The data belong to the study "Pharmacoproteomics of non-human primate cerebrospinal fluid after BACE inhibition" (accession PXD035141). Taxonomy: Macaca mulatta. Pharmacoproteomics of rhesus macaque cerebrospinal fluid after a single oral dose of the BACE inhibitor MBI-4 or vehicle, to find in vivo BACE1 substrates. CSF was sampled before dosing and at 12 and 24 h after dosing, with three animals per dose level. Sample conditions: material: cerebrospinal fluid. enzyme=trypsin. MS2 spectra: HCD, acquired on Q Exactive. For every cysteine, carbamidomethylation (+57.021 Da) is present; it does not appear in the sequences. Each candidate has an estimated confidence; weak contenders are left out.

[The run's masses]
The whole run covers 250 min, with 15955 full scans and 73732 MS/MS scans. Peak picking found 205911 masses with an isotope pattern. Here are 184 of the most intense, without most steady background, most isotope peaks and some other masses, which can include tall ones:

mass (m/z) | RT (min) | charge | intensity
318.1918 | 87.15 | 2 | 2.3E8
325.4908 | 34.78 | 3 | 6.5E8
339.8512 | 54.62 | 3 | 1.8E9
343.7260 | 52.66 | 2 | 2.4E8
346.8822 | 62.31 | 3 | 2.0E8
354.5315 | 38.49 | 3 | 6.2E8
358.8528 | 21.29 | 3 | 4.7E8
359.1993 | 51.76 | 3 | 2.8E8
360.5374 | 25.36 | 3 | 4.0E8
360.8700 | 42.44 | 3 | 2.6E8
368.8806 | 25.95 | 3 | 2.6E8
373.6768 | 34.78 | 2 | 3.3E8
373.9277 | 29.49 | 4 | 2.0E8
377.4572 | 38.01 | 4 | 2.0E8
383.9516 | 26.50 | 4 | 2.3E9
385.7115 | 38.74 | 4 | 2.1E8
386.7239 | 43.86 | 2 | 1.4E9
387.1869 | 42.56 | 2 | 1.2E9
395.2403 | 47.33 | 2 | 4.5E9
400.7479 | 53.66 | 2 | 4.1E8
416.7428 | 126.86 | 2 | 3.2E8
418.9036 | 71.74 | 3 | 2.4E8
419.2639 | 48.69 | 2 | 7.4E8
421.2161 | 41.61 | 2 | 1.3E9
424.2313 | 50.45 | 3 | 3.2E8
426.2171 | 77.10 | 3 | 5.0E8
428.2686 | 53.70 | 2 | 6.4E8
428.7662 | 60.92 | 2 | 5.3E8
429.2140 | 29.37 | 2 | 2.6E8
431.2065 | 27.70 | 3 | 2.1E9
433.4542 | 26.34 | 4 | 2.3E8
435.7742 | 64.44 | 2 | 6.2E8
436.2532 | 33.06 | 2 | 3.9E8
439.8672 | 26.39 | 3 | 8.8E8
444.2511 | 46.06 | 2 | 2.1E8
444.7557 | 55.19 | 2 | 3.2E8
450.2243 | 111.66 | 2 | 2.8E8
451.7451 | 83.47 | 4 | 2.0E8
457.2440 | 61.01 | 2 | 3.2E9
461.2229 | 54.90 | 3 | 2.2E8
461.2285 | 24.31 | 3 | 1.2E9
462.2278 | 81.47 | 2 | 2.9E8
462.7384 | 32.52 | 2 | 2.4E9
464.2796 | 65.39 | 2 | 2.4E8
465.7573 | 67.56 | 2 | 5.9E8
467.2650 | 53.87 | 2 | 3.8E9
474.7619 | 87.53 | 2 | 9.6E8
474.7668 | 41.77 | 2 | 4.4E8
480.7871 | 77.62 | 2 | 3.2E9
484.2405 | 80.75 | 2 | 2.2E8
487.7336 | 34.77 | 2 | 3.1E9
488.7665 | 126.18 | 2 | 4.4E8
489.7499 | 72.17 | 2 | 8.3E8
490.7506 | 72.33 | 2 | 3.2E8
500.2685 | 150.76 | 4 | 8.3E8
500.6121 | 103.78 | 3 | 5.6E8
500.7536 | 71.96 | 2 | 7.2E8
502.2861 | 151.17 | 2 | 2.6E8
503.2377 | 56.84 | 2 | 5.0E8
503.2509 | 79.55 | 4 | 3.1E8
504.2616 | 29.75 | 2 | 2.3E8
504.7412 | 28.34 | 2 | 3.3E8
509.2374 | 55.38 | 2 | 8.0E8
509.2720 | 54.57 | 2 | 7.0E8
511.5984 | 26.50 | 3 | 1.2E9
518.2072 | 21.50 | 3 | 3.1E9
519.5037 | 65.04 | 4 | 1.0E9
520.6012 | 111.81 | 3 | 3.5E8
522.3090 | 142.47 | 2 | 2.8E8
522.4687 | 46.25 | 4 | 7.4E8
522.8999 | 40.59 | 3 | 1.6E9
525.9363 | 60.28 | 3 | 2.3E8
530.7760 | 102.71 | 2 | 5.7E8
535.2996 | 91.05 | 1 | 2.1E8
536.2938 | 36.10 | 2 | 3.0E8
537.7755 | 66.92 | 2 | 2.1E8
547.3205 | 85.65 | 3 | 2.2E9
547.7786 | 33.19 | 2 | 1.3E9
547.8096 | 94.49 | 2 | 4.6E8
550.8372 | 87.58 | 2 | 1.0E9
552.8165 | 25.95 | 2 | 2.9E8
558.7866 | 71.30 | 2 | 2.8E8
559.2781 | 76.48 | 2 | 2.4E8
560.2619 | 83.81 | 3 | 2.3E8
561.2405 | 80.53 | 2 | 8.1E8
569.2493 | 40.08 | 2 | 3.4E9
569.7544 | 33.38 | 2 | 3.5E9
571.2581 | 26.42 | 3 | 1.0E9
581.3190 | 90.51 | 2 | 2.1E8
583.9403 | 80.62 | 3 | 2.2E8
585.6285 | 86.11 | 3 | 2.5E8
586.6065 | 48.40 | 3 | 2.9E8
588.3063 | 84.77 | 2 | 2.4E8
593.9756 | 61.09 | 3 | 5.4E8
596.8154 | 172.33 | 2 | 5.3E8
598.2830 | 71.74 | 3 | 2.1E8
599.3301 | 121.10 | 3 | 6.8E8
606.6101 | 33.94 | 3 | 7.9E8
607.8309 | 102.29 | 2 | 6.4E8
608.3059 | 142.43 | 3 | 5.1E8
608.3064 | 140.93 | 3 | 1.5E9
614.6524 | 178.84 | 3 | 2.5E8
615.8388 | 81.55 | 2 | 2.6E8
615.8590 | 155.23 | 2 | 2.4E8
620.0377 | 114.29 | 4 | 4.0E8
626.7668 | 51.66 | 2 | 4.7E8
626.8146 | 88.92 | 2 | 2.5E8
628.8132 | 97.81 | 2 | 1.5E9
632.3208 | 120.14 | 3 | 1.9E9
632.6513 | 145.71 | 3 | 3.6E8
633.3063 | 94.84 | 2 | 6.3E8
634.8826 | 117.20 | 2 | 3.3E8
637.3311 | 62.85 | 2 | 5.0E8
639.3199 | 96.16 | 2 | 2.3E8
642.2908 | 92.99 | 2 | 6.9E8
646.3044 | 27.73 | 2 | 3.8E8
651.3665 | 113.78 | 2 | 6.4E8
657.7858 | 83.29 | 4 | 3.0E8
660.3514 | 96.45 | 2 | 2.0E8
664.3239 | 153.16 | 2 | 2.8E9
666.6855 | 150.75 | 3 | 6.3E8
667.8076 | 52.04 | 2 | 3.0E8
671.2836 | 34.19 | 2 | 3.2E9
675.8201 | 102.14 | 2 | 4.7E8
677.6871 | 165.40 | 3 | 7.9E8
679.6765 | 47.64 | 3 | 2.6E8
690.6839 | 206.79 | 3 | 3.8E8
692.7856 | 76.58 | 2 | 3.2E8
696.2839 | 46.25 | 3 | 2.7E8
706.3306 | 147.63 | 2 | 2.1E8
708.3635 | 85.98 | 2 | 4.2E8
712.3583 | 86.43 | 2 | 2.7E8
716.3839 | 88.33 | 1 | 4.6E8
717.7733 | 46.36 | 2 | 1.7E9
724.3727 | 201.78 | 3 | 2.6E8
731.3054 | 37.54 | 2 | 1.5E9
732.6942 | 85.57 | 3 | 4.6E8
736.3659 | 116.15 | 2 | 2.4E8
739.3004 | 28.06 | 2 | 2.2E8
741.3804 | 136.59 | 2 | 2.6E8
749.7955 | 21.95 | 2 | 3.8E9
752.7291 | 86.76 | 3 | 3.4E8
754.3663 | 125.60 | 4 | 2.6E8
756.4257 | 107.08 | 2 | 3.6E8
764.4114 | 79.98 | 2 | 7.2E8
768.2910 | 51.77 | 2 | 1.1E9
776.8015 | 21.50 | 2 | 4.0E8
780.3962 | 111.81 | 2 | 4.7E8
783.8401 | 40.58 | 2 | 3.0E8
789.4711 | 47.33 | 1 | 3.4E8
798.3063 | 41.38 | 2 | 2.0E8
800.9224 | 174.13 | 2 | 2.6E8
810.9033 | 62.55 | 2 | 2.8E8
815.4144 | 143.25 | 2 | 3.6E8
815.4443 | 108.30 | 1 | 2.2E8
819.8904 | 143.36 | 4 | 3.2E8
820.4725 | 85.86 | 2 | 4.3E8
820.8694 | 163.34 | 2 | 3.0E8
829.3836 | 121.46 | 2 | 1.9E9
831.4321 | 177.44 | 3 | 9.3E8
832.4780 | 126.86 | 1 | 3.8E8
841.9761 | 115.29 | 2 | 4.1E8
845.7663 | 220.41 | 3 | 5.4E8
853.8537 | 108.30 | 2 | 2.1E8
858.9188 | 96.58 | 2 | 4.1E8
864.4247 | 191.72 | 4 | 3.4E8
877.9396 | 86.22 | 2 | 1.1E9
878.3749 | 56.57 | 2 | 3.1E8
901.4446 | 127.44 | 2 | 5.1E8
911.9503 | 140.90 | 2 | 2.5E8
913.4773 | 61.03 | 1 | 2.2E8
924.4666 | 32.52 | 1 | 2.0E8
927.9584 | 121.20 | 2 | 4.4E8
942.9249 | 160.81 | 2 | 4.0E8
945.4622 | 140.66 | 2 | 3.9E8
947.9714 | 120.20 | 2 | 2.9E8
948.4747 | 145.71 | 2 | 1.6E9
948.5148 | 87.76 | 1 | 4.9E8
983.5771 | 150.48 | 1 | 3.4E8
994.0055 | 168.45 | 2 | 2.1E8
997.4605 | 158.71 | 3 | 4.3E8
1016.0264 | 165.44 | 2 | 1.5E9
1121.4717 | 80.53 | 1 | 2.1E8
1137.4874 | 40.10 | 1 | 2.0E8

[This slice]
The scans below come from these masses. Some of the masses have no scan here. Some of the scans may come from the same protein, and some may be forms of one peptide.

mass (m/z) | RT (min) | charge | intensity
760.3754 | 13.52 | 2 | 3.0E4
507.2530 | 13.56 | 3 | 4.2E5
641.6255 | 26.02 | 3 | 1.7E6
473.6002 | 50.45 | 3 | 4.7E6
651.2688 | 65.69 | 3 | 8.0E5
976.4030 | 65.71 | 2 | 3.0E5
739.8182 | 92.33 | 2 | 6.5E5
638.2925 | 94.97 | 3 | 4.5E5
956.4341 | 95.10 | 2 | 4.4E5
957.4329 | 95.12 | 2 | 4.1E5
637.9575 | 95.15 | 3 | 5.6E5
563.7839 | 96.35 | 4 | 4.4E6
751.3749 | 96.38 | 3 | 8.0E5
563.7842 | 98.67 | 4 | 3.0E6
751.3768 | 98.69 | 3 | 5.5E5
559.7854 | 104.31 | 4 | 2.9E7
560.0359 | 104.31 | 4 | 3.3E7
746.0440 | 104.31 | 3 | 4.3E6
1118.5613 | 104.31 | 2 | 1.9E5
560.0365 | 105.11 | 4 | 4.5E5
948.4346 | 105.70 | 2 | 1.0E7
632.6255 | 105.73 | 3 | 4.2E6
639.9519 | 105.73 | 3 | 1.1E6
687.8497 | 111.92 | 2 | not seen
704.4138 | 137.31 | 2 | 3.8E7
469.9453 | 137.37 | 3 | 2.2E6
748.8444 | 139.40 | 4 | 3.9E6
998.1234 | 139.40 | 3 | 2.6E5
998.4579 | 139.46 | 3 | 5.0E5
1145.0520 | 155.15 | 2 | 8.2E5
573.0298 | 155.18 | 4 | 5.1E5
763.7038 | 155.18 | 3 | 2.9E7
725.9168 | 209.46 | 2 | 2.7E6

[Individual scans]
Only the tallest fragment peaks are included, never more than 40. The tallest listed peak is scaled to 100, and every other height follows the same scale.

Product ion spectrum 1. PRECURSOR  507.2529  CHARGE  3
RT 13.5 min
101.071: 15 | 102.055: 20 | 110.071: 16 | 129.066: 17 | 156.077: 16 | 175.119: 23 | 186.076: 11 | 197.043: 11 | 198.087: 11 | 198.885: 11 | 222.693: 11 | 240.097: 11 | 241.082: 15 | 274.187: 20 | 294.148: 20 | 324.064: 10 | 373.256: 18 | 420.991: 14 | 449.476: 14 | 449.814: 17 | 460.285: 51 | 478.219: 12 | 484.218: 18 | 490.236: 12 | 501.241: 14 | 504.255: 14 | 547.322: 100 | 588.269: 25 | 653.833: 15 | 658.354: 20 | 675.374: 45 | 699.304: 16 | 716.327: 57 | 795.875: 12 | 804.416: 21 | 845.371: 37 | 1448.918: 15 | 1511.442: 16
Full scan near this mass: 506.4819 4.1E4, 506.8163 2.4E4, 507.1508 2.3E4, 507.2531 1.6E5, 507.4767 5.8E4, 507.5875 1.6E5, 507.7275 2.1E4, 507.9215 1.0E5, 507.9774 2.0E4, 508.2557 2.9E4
First choice: QRESSQEQSSVVR
Posterior probability: 99%
Alternative assignments: nothing close
Assigned peaks: 175.119 y1, 274.187 y2, 373.256 y3, 460.285 y4, 547.322 y5, 675.374 y6, 804.416 y7, 501.241 b4, 588.269 b5, 716.327 b6, 845.371 b7, 658.354 y6-NH3, 484.218 b4-NH3, 699.304 b6-NH3, 478.219 b8-H2O 2+, 101.071 a1, 102.055 imm E

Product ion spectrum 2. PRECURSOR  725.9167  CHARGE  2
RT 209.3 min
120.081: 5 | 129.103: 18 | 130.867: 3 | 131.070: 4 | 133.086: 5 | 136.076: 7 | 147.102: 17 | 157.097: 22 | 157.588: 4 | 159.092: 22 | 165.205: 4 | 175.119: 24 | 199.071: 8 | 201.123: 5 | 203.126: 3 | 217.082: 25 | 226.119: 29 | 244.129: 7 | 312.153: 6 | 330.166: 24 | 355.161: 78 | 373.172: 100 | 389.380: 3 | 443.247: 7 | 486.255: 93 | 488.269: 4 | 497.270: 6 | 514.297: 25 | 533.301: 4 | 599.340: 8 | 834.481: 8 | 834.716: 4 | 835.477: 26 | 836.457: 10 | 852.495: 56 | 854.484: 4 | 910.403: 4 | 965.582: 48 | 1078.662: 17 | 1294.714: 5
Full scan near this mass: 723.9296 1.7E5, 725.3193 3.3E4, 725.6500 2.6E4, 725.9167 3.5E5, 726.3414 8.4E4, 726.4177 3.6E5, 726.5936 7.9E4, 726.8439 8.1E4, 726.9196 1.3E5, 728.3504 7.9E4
First choice: (carb)-LSELIQPLPLER
Posterior probability: 90%
Alternative assignments: nothing close
Assigned peaks: 175.119 y1, 514.297 y4, 852.495 y7, 965.582 y8, 1078.662 y9, 157.097 b1, 244.129 b2, 373.172 b3, 486.255 b4, 599.340 b5, 497.270 y4-NH3, 834.481 y7-H2O, 226.119 b2-H2O, 355.161 b3-H2O, 129.103 a1, 199.071 internal SE-H2O, 217.082 internal SE, 312.153 internal SEL-H2O, 330.166 internal SEL, 443.247 internal SELI

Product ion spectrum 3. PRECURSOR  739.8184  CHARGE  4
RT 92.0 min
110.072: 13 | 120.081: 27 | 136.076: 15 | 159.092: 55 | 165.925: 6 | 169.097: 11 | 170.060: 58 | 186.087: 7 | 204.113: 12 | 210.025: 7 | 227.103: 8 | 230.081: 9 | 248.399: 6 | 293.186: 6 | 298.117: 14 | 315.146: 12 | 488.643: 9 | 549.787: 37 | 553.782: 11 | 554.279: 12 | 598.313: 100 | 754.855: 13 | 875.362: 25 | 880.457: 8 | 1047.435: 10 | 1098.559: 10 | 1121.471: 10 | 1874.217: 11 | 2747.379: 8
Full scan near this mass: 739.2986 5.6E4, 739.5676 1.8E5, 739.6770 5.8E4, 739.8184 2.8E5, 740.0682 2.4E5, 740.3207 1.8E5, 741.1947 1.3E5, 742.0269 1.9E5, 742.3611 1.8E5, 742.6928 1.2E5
First choice: no reliable match

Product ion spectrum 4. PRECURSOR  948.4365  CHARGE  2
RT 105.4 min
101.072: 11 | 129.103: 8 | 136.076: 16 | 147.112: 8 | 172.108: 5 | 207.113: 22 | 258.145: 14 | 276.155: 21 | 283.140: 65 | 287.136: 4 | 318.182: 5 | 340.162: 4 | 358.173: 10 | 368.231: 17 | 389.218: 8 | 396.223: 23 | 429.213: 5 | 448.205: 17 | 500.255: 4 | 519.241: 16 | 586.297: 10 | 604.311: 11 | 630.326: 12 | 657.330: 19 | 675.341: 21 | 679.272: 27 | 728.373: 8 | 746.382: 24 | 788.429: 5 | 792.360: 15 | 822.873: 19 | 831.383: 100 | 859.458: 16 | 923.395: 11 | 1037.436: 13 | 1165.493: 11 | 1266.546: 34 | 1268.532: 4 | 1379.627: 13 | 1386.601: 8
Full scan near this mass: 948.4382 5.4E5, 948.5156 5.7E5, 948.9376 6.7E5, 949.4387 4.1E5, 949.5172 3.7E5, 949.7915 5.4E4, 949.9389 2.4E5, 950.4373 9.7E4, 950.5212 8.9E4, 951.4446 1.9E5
First choice: AYPGQITQNMLCAGDEK
Posterior probability: 99%
Alternative assignments: nothing close
Assigned peaks: 147.112 y1, 276.155 y2, 448.205 y4, 519.241 y5, 679.272 y6, 792.360 y7, 923.395 y8, 1037.436 y9, 1165.493 y10, 1266.546 y11, 1379.627 y12, 831.383 y15 2+, 630.326 b6, 129.103 y1-H2O, 258.145 y2-H2O, 822.873 y15-NH3 2+, 207.113 a2, 283.140 internal PGQ, 396.223 internal PGQI, 101.072 imm Q, 136.076 imm Y

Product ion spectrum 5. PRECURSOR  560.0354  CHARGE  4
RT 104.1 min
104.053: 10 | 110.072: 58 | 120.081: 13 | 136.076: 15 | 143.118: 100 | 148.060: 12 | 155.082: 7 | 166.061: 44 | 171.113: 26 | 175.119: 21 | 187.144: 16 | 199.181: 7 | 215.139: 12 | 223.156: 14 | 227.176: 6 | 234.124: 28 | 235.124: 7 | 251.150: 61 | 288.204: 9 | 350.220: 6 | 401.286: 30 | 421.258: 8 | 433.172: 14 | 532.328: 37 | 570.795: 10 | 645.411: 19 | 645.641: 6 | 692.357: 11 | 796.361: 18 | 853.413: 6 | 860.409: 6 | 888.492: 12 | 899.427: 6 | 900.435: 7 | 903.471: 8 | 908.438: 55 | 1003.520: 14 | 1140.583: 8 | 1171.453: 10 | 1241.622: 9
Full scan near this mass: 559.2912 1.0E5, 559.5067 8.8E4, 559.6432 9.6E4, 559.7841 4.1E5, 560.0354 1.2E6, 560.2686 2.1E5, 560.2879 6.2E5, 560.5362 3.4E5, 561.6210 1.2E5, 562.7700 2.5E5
First choice: AVIHPGYDAATHDQDIMLLR isolated at M+1
Posterior probability: 99%
Alternative assignments: nothing close
Assigned peaks: 175.119 y1, 288.204 y2, 401.286 y3, 532.328 y4, 645.411 y5, 888.492 y7, 1003.520 y8, 1140.583 y9, 570.795 y9 2+, 1241.622 y10, 692.357 y12 2+, 908.438 y16 2+, 171.113 b2, 421.258 b4, 853.413 b8, 796.361 b15 2+, 899.427 y16-H2O 2+, 143.118 a2, 155.082 internal PG, 199.181 internal LL-CO, 223.156 internal IH-CO, 227.176 internal LL, 251.150 internal IH, 350.220 internal VIH, 433.172 internal PGYD, 104.053 imm M, 110.072 imm H, 136.076 imm Y

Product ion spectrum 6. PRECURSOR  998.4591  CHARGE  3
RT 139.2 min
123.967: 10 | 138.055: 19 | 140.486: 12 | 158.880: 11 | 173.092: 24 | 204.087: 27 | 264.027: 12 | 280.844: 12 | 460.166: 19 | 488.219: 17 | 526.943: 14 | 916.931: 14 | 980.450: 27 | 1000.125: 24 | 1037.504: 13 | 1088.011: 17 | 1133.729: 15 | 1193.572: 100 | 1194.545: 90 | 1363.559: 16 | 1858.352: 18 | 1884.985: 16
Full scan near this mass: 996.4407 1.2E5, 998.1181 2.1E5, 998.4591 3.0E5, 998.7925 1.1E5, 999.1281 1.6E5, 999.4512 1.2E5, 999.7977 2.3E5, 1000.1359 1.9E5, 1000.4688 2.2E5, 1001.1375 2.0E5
First choice: TADGDFPDTIQCAYIHLVPREECER isolated at M+1
Posterior probability: 60%
Alternative assignments: something unlisted, probability 40%
Assigned peaks: 488.219 y7 2+, 980.450 y15 2+, 1193.572 y19 2+, 173.092 b2, 460.166 b5

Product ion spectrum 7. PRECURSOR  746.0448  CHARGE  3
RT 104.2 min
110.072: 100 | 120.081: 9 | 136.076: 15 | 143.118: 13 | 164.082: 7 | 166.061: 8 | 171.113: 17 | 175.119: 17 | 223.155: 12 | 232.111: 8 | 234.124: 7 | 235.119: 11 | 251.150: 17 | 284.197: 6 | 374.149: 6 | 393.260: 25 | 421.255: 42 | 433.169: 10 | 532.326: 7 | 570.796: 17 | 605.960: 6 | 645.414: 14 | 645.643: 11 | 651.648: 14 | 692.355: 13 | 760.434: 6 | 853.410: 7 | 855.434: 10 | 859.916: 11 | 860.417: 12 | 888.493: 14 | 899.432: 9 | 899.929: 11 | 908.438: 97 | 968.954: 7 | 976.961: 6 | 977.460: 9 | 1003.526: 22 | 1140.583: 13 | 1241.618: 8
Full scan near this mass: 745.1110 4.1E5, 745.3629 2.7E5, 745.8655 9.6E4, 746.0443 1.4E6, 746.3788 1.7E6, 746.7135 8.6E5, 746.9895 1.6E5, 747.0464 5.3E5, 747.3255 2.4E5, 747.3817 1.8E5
First choice: AVIHPGYDAATHDQDIMLLR
Posterior probability: 99%
Alternative assignments: nothing close
Assigned peaks: 175.119 y1, 532.326 y4, 645.414 y5, 760.434 y6, 888.493 y7, 1003.526 y8, 1140.583 y9, 570.796 y9 2+, 1241.618 y10, 692.355 y12 2+, 859.916 y15 2+, 908.438 y16 2+, 976.961 y17 2+, 651.648 y17 3+, 171.113 b2, 284.197 b3, 421.255 b4, 853.410 b8, 899.432 y16-H2O 2+, 899.929 y16-NH3 2+, 143.118 a2, 393.260 a4, 223.155 internal IH-CO, 235.119 internal HP, 251.150 internal IH, 433.169 internal PGYD, 110.072 imm H, 136.076 imm Y, 860.417 y15 2+ iso1, 977.460 y17 2+ iso1

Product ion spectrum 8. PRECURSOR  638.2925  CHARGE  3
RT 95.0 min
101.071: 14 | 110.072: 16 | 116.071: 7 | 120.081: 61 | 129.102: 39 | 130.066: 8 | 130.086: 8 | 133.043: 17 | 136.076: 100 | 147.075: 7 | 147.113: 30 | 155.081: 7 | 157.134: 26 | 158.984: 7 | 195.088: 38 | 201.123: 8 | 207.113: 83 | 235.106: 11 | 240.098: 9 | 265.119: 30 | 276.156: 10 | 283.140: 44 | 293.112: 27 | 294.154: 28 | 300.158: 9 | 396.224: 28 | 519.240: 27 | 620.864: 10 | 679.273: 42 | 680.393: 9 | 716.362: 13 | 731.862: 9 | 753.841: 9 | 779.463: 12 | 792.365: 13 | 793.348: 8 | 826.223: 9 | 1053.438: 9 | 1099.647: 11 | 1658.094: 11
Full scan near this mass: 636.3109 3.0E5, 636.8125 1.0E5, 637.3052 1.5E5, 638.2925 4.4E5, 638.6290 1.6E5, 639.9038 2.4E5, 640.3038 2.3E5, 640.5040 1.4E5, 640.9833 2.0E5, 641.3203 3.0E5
First choice: AYPGQITQNM(ox)LCAGDEK isolated at M+1
Posterior probability: 80%
Alternative assignments: AYP(ox)GQITQNMLCAGDEK isolated at M+1, probability 10%
Assigned peaks (top candidate): 147.113 y1, 276.156 y2, 519.240 y5, 679.273 y6, 792.365 y7, 1053.438 y9, 235.106 b2, 129.102 y1-H2O, 130.086 y1-NH3, 130.066 y2-NH3 2+, 753.841 y13-NH3 2+, 207.113 a2, 155.081 internal PG, 283.140 internal PGQ, 396.224 internal PGQI, 101.071 imm Q, 133.043 imm C(cam), 136.076 imm Y

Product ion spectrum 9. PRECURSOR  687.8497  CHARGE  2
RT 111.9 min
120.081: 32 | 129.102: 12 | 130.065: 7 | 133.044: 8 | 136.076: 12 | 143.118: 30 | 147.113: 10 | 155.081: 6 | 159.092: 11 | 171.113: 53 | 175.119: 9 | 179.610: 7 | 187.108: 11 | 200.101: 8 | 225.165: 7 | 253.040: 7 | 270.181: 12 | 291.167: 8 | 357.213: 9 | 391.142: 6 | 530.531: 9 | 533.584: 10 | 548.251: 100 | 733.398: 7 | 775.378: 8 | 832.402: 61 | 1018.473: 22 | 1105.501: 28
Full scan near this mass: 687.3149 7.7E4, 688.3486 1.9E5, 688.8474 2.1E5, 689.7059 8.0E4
First choice: GLVSWGNIPCGSK
Posterior probability: 90%
Alternative assignments: nothing close
Assigned peaks: 147.113 y1, 291.167 y3, 548.251 y5, 775.378 y7, 832.402 y8, 1018.473 y9, 1105.501 y10, 171.113 b2, 270.181 b3, 357.213 b4, 129.102 y1-H2O, 143.118 a2, 187.108 internal VS, 133.044 imm C(cam), 159.092 imm W

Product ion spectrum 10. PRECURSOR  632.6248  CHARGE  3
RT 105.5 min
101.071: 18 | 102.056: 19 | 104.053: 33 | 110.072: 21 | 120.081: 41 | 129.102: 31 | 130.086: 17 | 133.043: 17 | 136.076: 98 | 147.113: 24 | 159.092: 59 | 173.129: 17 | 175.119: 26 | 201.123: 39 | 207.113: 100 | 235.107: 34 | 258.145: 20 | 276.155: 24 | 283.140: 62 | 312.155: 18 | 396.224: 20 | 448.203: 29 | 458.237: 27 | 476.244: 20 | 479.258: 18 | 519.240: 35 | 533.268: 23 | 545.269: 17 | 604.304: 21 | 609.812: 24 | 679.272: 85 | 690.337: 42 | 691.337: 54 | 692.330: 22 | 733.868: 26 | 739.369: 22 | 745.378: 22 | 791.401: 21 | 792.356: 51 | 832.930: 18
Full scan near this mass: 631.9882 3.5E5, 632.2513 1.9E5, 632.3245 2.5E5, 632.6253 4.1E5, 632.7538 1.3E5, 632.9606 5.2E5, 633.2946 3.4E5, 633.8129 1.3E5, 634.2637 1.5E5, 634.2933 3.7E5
The same neutral mass as scan 4, in a different charge state and at about the same time. The peaks in common include that scan's y1, y2, y4, y5, y6 and y7.
First choice: AYPGQITQNMLCAGDEK
Posterior probability: 90%
Alternative assignments: nothing close
Assigned peaks: 147.113 y1, 276.155 y2, 448.203 y4, 519.240 y5, 679.272 y6, 792.356 y7, 235.107 b2, 129.102 y1-H2O, 130.086 y1-NH3, 258.145 y2-H2O, 207.113 a2, 283.140 internal PGQ, 396.224 internal PGQI, 101.071 imm Q, 102.056 imm E, 104.053 imm M, 133.043 imm C(cam), 136.076 imm Y

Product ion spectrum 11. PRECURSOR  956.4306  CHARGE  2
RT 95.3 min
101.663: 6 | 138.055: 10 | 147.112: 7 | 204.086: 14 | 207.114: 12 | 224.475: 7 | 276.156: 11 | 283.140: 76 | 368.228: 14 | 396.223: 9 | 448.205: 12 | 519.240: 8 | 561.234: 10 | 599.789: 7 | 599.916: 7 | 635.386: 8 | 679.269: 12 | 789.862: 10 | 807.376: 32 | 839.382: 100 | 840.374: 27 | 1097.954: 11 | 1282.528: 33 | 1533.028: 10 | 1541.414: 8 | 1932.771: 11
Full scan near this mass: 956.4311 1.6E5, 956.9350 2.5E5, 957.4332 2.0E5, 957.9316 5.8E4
Against scan 4, the neutral mass is about 15.99 Da heavier. The peaks in common include that scan's y1, y2, y4, y5 and y6. Moved by the same mass, divided by the ion's charge: scan 4's y11 to 1282.528, y15 2+ to 839.382.
First choice: AYPGQITQNM(ox)LCAGDEK
Posterior probability: 90%
Alternative assignments: nothing close
Assigned peaks: 147.112 y1, 276.156 y2, 448.205 y4, 519.240 y5, 679.269 y6, 1282.528 y11, 839.382 y15 2+, 807.376 y15-CH4SO 2+, 207.114 a2, 283.140 internal PGQ, 396.223 internal PGQI

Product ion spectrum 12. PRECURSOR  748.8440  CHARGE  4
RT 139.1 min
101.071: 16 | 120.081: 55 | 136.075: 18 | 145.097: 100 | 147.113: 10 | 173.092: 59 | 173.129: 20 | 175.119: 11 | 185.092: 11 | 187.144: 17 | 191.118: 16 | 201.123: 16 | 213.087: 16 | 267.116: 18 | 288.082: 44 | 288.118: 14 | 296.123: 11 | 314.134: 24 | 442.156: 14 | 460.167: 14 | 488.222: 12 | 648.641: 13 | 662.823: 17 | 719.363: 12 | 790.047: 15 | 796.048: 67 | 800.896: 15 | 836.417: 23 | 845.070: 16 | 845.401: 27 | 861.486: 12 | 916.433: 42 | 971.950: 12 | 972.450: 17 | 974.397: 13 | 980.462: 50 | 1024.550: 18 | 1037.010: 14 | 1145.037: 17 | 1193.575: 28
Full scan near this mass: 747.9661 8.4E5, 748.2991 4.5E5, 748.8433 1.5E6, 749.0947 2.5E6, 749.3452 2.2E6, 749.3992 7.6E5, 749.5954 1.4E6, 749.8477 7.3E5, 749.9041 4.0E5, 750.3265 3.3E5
First choice: TADGDFPDTIQCAYIHLVPREECER
Posterior probability: 99%
Alternative assignments: nothing close
Assigned peaks: 175.119 y1, 488.222 y7 2+, 662.823 y10 2+, 719.363 y11 2+, 800.896 y12 2+, 836.417 y13 2+, 916.433 y14 2+, 980.462 y15 2+, 1037.010 y16 2+, 1145.037 y18 2+, 1193.575 y19 2+, 796.048 y19 3+, 845.070 y20 3+, 173.092 b2, 288.118 b3, 460.167 b5, 971.950 y15-NH3 2+, 442.156 b5-H2O, 145.097 a2, 185.092 internal PD-CO, 213.087 internal PD, 288.082 internal DGD, 296.123 internal PDT-H2O, 314.134 internal PDT, 101.071 imm Q, 120.081 imm F, 136.075 imm Y, 845.401 y20 3+ iso1, 972.450 y15-NH3 2+ iso1

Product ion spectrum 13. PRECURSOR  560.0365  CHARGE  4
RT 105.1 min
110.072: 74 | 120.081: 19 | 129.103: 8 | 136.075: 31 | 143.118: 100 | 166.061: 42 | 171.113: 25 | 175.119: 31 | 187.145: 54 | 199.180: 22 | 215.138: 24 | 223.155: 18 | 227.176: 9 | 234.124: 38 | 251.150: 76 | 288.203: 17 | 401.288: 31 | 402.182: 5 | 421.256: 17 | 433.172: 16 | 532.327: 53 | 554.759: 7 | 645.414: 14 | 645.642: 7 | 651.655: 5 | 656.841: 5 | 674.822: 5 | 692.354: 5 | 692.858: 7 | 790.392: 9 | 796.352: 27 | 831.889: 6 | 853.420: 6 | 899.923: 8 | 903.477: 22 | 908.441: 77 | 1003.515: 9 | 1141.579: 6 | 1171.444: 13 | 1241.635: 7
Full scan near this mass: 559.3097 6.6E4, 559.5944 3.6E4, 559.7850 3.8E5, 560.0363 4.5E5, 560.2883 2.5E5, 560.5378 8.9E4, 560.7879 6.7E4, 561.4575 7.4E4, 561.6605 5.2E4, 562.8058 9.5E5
First choice: AVIHPGYDAATHDQDIMLLR isolated at M+1
Posterior probability: 99%
Alternative assignments: nothing close
Assigned peaks: 175.119 y1, 288.203 y2, 401.288 y3, 532.327 y4, 645.414 y5, 1003.515 y8, 1241.635 y10, 656.841 y11 2+, 692.354 y12 2+, 908.441 y16 2+, 651.655 y17 3+, 171.113 b2, 421.256 b4, 853.420 b8, 674.822 b13 2+, 796.352 b15 2+, 899.923 y16-NH3 2+, 143.118 a2, 199.180 internal LL-CO, 223.155 internal IH-CO, 227.176 internal LL, 251.150 internal IH, 433.172 internal PGYD, 110.072 imm H, 136.075 imm Y, 692.858 y12 2+ iso1

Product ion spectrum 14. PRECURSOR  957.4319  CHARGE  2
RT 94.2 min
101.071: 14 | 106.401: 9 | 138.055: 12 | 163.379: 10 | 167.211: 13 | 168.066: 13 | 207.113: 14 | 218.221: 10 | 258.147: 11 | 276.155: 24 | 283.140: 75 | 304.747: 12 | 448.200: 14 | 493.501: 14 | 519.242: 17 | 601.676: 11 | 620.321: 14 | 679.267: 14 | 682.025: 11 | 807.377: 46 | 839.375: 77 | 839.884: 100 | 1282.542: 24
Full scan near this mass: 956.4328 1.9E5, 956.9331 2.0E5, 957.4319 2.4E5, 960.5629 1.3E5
First choice: AYPGQITQNM(ox)LCAGDEK isolated at M+2
Posterior probability: 85%
Alternative assignments: something unlisted, probability 15%
Assigned peaks: 276.155 y2, 448.200 y4, 519.242 y5, 679.267 y6, 1282.542 y11, 839.375 y15 2+, 258.147 y2-H2O, 807.377 y15-CH4SO 2+, 207.113 a2, 283.140 internal PGQ, 101.071 imm Q, 839.884 y15 2+ iso1

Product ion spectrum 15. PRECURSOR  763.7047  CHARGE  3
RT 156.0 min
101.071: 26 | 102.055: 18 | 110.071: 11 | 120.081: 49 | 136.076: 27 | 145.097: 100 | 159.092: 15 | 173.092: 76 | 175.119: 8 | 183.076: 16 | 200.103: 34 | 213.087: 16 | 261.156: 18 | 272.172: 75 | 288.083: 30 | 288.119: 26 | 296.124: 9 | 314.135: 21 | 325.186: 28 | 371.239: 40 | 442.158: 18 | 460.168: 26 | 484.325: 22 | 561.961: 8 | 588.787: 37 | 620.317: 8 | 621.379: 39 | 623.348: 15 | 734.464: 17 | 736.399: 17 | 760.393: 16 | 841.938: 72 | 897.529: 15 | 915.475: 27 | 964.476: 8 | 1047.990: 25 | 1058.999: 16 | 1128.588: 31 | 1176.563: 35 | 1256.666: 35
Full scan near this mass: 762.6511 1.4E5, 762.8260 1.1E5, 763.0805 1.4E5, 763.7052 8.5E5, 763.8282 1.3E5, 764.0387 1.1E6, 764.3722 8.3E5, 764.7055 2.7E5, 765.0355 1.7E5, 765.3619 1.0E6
Compared with scan 12, this peptide measures about 703.25 Da lighter. Shared peaks include scan 12's b2, b3, b5 and y1. Moved by the same mass, divided by the ion's charge: scan 12's y19 2+ to 841.938 (y14 2+ here).
First choice: TADGDFPDTIQCAYIHLVPR
Posterior probability: 99%
Alternative assignments: nothing close
Assigned peaks: 175.119 y1, 272.172 y2, 371.239 y3, 484.325 y4, 621.379 y5, 734.464 y6, 897.529 y7, 1128.588 y9, 1256.666 y10, 841.938 y14 2+, 915.475 y15 2+, 1058.999 y18 2+, 173.092 b2, 288.119 b3, 460.168 b5, 620.317 y10-NH3 2+, 964.476 y16-NH3 2+, 442.158 b5-H2O, 145.097 a2, 213.087 internal PD, 288.083 internal DGD, 296.124 internal PDT-H2O, 314.135 internal PDT, 101.071 imm Q, 110.071 imm H, 120.081 imm F, 136.076 imm Y

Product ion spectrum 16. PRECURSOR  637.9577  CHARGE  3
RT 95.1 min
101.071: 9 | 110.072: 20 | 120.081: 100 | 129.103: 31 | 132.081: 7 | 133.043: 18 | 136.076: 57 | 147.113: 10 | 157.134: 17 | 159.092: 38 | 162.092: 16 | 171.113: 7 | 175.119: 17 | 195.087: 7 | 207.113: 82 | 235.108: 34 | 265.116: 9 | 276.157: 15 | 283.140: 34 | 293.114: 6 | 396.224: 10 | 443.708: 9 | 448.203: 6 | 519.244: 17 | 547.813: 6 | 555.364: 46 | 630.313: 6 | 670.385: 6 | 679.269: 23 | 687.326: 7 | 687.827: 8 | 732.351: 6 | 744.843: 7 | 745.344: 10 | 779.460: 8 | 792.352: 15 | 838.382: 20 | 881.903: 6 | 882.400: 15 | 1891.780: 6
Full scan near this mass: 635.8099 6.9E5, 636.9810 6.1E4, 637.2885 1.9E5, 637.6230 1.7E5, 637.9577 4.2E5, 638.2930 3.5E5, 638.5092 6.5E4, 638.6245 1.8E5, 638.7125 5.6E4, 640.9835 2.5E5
Same neutral mass as scan 11, in a different charge state and at about the same time. The peaks in common include scan 11's y1, y2, y4, y5 and y6.
First choice: AYPGQITQNM(ox)LCAGDEK
Posterior probability: 99%
Alternative assignments: nothing close
Assigned peaks: 147.113 y1, 276.157 y2, 448.203 y4, 519.244 y5, 679.269 y6, 792.352 y7, 235.108 b2, 630.313 b6, 129.103 y1-H2O, 207.113 a2, 283.140 internal PGQ, 396.224 internal PGQI, 101.071 imm Q, 133.043 imm C(cam), 136.076 imm Y

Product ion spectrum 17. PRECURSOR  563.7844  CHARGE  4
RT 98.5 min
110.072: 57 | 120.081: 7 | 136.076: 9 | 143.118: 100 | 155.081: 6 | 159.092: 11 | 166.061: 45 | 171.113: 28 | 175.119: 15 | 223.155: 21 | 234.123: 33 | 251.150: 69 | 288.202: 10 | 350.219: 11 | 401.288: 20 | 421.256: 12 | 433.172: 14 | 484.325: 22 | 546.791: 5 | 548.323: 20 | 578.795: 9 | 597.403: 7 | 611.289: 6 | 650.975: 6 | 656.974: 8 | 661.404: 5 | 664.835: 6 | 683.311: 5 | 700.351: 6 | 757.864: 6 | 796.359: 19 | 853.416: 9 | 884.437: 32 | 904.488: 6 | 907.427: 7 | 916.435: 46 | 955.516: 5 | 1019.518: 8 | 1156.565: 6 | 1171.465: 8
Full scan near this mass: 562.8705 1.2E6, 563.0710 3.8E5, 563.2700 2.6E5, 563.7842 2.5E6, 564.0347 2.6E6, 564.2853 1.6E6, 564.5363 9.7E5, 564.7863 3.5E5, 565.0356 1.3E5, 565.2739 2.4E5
Against scan 7, the neutral mass is about 16.00 Da heavier. The peaks in common include that scan's b2, b4, b8 and y1. Moved by the same mass: scan 7's y4 to 548.323, y5 to 661.404, y7 to 904.488, y8 to 1019.518, y9 to 1156.565.
First choice: AVIHPGYDAATHDQDIM(ox)LLR
Posterior probability: 99%
Alternative assignments: nothing close
Assigned peaks: 175.119 y1, 288.202 y2, 401.288 y3, 548.323 y4, 661.404 y5, 904.488 y7, 1019.518 y8, 1156.565 y9, 578.795 y9 2+, 664.835 y11 2+, 700.351 y12 2+, 757.864 y13 2+, 916.435 y16 2+, 611.289 y16 3+, 656.974 y17 3+, 171.113 b2, 421.256 b4, 853.416 b8, 796.359 b15 2+, 484.325 y4-CH4SO, 597.403 y5-CH4SO, 955.516 y8-CH4SO, 546.791 y9-CH4SO 2+, 884.437 y16-CH4SO 2+, 907.427 y16-H2O 2+, 143.118 a2, 155.081 internal PG, 223.155 internal IH-CO, 251.150 internal IH, 350.219 internal VIH, 433.172 internal PGYD, 110.072 imm H, 136.076 imm Y

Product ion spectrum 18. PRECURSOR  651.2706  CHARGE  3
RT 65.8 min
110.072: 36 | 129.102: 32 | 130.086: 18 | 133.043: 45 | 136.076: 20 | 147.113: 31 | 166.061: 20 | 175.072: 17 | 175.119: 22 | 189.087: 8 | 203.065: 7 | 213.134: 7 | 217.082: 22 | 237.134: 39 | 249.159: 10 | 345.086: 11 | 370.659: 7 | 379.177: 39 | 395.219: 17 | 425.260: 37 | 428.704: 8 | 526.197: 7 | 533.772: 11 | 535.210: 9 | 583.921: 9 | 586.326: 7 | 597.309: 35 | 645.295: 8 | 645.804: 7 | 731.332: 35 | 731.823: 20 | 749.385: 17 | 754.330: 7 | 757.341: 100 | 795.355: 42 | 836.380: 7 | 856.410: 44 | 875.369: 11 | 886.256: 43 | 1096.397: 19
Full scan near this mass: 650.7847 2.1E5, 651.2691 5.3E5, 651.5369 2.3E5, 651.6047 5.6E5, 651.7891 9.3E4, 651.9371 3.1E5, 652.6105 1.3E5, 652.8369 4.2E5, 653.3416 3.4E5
First choice: DSCQGDSGGPLVCGDHLR and a sodium ion in place of a proton (+21.982 Da), position not fixed by the fragments
Posterior probability: 90%
Alternative assignments: nothing close
Assigned peaks: 175.119 y1, 425.260 y3, 213.134 y3 2+, 597.309 y5, 757.341 y6, 379.177 y6 2+, 856.410 y7, 428.704 y7 2+, 533.772 y9 2+, 731.332 y14 2+, 795.355 y15 2+, 875.369 y16 2+, 203.065 b2, 886.256 b9, 1096.397 b11, 370.659 y6-NH3 2+, 345.086 b3-H2O, 175.072 a2, 110.072 imm H, 133.043 imm C(cam)

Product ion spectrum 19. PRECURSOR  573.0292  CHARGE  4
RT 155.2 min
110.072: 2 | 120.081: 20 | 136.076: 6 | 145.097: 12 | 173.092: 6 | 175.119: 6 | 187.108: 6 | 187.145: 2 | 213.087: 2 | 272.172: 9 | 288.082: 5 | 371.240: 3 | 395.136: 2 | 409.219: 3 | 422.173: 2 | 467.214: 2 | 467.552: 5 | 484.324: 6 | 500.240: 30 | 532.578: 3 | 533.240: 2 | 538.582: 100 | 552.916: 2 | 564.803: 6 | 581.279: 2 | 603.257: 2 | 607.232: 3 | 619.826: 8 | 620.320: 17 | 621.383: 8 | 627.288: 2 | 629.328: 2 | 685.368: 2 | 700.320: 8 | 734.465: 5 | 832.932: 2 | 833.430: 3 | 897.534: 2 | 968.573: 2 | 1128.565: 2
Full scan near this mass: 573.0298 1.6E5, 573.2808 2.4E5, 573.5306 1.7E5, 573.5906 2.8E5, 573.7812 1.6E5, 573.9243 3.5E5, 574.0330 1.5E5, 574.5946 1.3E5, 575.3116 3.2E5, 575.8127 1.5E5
Same neutral mass as scan 15, in a different charge state. The peaks in common include that scan's b2, y1, y2, y3, y4, y5, y6 and y7.
First choice: TADGDFPDTIQCAYIHLVPR
Posterior probability: 99%
Alternative assignments: nothing close
Assigned peaks: 175.119 y1, 272.172 y2, 371.240 y3, 484.324 y4, 621.383 y5, 734.465 y6, 897.534 y7, 968.573 y8, 564.803 y9 2+, 685.368 y11 2+, 173.092 b2, 607.232 b6, 620.320 y10-NH3 2+, 832.932 y14-H2O 2+, 833.430 y14-NH3 2+, 145.097 a2, 288.082 internal DGD, 395.136 internal CAY, 110.072 imm H, 120.081 imm F, 136.076 imm Y

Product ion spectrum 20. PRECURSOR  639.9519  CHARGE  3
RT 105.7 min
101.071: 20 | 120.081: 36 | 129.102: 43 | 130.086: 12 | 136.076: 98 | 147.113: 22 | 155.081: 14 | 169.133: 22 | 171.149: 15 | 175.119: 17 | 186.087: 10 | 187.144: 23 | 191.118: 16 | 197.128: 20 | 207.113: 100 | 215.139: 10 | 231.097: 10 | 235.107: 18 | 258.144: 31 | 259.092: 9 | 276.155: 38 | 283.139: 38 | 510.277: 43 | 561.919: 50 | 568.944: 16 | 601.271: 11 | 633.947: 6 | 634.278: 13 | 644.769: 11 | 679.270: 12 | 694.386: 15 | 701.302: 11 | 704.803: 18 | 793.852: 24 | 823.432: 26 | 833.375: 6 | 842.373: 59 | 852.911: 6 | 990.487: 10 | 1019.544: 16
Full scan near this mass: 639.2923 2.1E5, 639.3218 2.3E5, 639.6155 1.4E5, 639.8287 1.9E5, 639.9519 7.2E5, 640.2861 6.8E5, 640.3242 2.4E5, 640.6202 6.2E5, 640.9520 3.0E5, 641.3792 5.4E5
First choice: AYPGQITQNMLCAGDEK with a sodium ion in place of a proton (+21.982 Da) (unlocalised)
Posterior probability: 40%
Alternative assignments: something unlisted, probability 60%
Assigned peaks: 147.113 y1, 276.155 y2, 644.769 y11 2+, 701.302 y12 2+, 793.852 y14 2+, 842.373 y15 2+, 561.919 y15 3+, 235.107 b2, 129.102 y1-H2O, 130.086 y1-NH3, 258.144 y2-H2O, 833.375 y15-H2O 2+, 207.113 a2, 633.947 precursor-H2O 3+, 634.278 precursor-NH3 3+, 155.081 internal PG, 186.087 internal GQ, 187.144 internal IT-CO, 197.128 internal IT-H2O, 215.139 internal IT, 283.139 internal PGQ, 101.071 imm Q, 136.076 imm Y

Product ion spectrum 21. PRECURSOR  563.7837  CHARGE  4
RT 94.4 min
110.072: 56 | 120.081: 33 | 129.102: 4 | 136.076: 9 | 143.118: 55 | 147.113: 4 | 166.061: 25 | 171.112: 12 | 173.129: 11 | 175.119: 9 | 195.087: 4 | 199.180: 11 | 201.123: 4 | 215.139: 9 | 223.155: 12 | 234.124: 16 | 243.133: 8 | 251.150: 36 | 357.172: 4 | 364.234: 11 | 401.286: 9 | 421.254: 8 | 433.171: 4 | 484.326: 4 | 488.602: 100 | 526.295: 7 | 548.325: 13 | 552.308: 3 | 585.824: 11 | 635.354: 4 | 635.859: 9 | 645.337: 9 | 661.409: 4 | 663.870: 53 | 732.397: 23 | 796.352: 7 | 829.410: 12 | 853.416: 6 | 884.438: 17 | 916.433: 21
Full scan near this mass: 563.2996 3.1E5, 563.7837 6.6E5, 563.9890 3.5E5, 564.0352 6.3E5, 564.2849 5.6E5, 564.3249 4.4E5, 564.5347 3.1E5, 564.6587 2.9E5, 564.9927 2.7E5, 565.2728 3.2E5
The same precursor as scan 17, but 4 min earlier. The peaks in common include scan 17's b4, b8, b15 2+, y1, y3, y4, y5 and y16 2+.
First choice: AVIHPGYDAATHDQDIM(ox)LLR
Posterior probability: 90%
Alternative assignments: nothing close
Assigned peaks: 175.119 y1, 401.286 y3, 548.325 y4, 661.409 y5, 916.433 y16 2+, 171.112 b2, 421.254 b4, 853.416 b8, 796.352 b15 2+, 484.326 y4-CH4SO, 884.438 y16-CH4SO 2+, 143.118 a2, 433.171 internal PGYD, 110.072 imm H, 136.076 imm Y

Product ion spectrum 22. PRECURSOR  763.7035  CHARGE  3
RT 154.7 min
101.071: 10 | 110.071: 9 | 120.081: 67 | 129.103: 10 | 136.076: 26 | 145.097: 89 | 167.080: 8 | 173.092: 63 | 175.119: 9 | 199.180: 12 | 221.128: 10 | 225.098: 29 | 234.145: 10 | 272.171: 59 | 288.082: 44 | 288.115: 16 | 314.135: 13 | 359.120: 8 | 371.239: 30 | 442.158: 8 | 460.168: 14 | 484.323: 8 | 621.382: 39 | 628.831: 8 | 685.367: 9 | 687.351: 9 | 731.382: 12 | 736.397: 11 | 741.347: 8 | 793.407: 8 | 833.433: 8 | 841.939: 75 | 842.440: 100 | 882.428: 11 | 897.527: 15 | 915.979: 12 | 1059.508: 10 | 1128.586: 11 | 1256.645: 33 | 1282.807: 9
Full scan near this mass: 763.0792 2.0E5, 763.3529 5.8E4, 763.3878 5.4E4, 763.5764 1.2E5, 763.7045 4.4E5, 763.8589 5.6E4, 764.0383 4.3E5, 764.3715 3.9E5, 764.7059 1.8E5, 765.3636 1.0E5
The same neutral mass as scan 19, in a different charge state and at about the same time. The peaks in common include that scan's b2, y1, y2, y3, y4, y5, y7 and y11 2+.
First choice: TADGDFPDTIQCAYIHLVPR
Posterior probability: 99%
Alternative assignments: nothing close
Assigned peaks: 175.119 y1, 272.171 y2, 371.239 y3, 484.323 y4, 621.382 y5, 897.527 y7, 1128.586 y9, 1256.645 y10, 628.831 y10 2+, 685.367 y11 2+, 793.407 y13 2+, 841.939 y14 2+, 173.092 b2, 288.115 b3, 460.168 b5, 833.433 y14-NH3 2+, 442.158 b5-H2O, 145.097 a2, 288.082 internal DGD, 314.135 internal PDT, 359.120 internal ADGD, 101.071 imm Q, 110.071 imm H, 120.081 imm F, 136.076 imm Y, 842.440 y14 2+ iso1

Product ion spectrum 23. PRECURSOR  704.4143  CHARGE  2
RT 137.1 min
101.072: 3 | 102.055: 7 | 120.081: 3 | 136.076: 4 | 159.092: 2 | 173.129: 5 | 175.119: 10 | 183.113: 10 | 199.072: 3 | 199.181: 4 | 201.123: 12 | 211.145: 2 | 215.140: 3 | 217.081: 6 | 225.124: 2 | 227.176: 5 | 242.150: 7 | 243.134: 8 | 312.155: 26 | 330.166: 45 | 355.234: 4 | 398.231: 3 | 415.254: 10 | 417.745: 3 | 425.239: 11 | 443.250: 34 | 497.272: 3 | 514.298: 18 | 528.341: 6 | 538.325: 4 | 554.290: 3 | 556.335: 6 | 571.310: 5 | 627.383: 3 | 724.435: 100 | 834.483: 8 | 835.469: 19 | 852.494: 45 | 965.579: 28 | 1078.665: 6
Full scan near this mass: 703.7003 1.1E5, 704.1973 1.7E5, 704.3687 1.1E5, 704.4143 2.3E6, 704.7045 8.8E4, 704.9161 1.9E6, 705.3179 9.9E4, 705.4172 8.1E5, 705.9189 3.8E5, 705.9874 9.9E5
Compared with scan 2, this peptide measures about 43.00 Da lighter. Recurring here: scan 2's y1, y4, y7, y8 and y9. Shifted by that mass: scan 2's b2 to 201.123, b3 to 330.166, b4 to 443.250, b5 to 556.335.
First choice: LSELIQPLPLER
Posterior probability: 99%
Alternative assignments: nothing close
Assigned peaks: 175.119 y1, 514.298 y4, 627.383 y5, 724.435 y6, 852.494 y7, 965.579 y8, 1078.665 y9, 201.123 b2, 330.166 b3, 443.250 b4, 556.335 b5, 497.272 y4-NH3, 834.483 y7-H2O, 835.469 y7-NH3, 417.745 y7-H2O 2+, 183.113 b2-H2O, 312.155 b3-H2O, 425.239 b4-H2O, 538.325 b5-H2O, 173.129 a2, 415.254 a4, 528.341 a5, 199.072 internal SE-H2O, 199.181 internal LI-CO, 211.145 internal PL, 215.140 internal EL-CO, 217.081 internal SE, 225.124 internal EL-H2O, 227.176 internal LI, 242.150 internal IQ, 243.134 internal EL, 355.234 internal LIQ, 101.072 imm Q, 102.055 imm E

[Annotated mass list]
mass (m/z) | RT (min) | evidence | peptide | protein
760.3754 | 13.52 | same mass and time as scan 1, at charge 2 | QRESSQEQSSVVR | KLK6
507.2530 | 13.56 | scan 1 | QRESSQEQSSVVR | KLK6
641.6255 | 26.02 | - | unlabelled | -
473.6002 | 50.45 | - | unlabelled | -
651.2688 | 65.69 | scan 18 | DSCQGDSGGPLVCGDHLR plus a sodium ion in place of a proton (+21.982 Da), site not determined | KLK6
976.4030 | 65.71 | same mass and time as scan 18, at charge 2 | DSCQGDSGGPLVCGDHLR with a sodium ion in place of a proton (+21.982 Da) (unlocalised) | KLK6
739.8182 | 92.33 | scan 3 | unlabelled | -
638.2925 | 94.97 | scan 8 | AYPGQITQNM(ox)LCAGDEK isolated at M+1 (site uncertain) | KLK6
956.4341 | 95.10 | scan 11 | AYPGQITQNM(ox)LCAGDEK | KLK6
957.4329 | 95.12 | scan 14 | AYPGQITQNM(ox)LCAGDEK isolated at M+2 | KLK6
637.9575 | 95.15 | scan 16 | AYPGQITQNM(ox)LCAGDEK | KLK6
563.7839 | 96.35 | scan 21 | AVIHPGYDAATHDQDIM(ox)LLR | KLK6
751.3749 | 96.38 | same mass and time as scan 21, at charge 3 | AVIHPGYDAATHDQDIM(ox)LLR | KLK6
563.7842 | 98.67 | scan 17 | AVIHPGYDAATHDQDIM(ox)LLR | KLK6
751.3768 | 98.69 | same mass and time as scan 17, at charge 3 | AVIHPGYDAATHDQDIM(ox)LLR | KLK6
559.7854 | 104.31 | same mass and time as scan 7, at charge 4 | AVIHPGYDAATHDQDIMLLR | KLK6
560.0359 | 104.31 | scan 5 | AVIHPGYDAATHDQDIMLLR isolated at M+1 | KLK6
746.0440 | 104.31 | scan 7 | AVIHPGYDAATHDQDIMLLR | KLK6
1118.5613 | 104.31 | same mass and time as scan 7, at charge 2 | AVIHPGYDAATHDQDIMLLR | KLK6
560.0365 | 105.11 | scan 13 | AVIHPGYDAATHDQDIMLLR isolated at M+1 | KLK6
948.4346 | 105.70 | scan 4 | AYPGQITQNMLCAGDEK | KLK6
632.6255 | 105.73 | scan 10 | AYPGQITQNMLCAGDEK | KLK6
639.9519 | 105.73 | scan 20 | AYPGQITQNMLCAGDEK, carrying a sodium ion in place of a proton (+21.982 Da) at an undetermined site (only a guess) | KLK6, if the peptide is right
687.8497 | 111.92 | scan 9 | GLVSWGNIPCGSK | KLK6
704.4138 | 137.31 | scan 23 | LSELIQPLPLER | KLK6
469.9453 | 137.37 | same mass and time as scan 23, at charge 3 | LSELIQPLPLER | KLK6
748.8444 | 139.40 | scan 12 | TADGDFPDTIQCAYIHLVPREECER | KLK6
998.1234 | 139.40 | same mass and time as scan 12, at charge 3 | TADGDFPDTIQCAYIHLVPREECER | KLK6
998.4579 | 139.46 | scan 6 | TADGDFPDTIQCAYIHLVPREECER isolated at M+1 (uncertain) | KLK6, if the peptide is right
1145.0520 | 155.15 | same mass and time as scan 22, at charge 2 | TADGDFPDTIQCAYIHLVPR | KLK6
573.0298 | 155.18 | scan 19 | TADGDFPDTIQCAYIHLVPR | KLK6
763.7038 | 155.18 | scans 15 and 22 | TADGDFPDTIQCAYIHLVPR | KLK6
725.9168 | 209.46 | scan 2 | (carb)-LSELIQPLPLER | KLK6

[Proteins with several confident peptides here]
- Scans 1, 2, 4, 5, 7, 8, 9, 10, 11, 12, 13, 14, 15, 16, 17, 18, 19, 21, 22 and 23: 8 peptides of Kallikrein related peptidase 6 (KLK6, I2CYD9). These scans cover residues 79-111, 118-129, 146-187 and 191-221 of its 244 residues. Scans 6 and 20 may belong here too.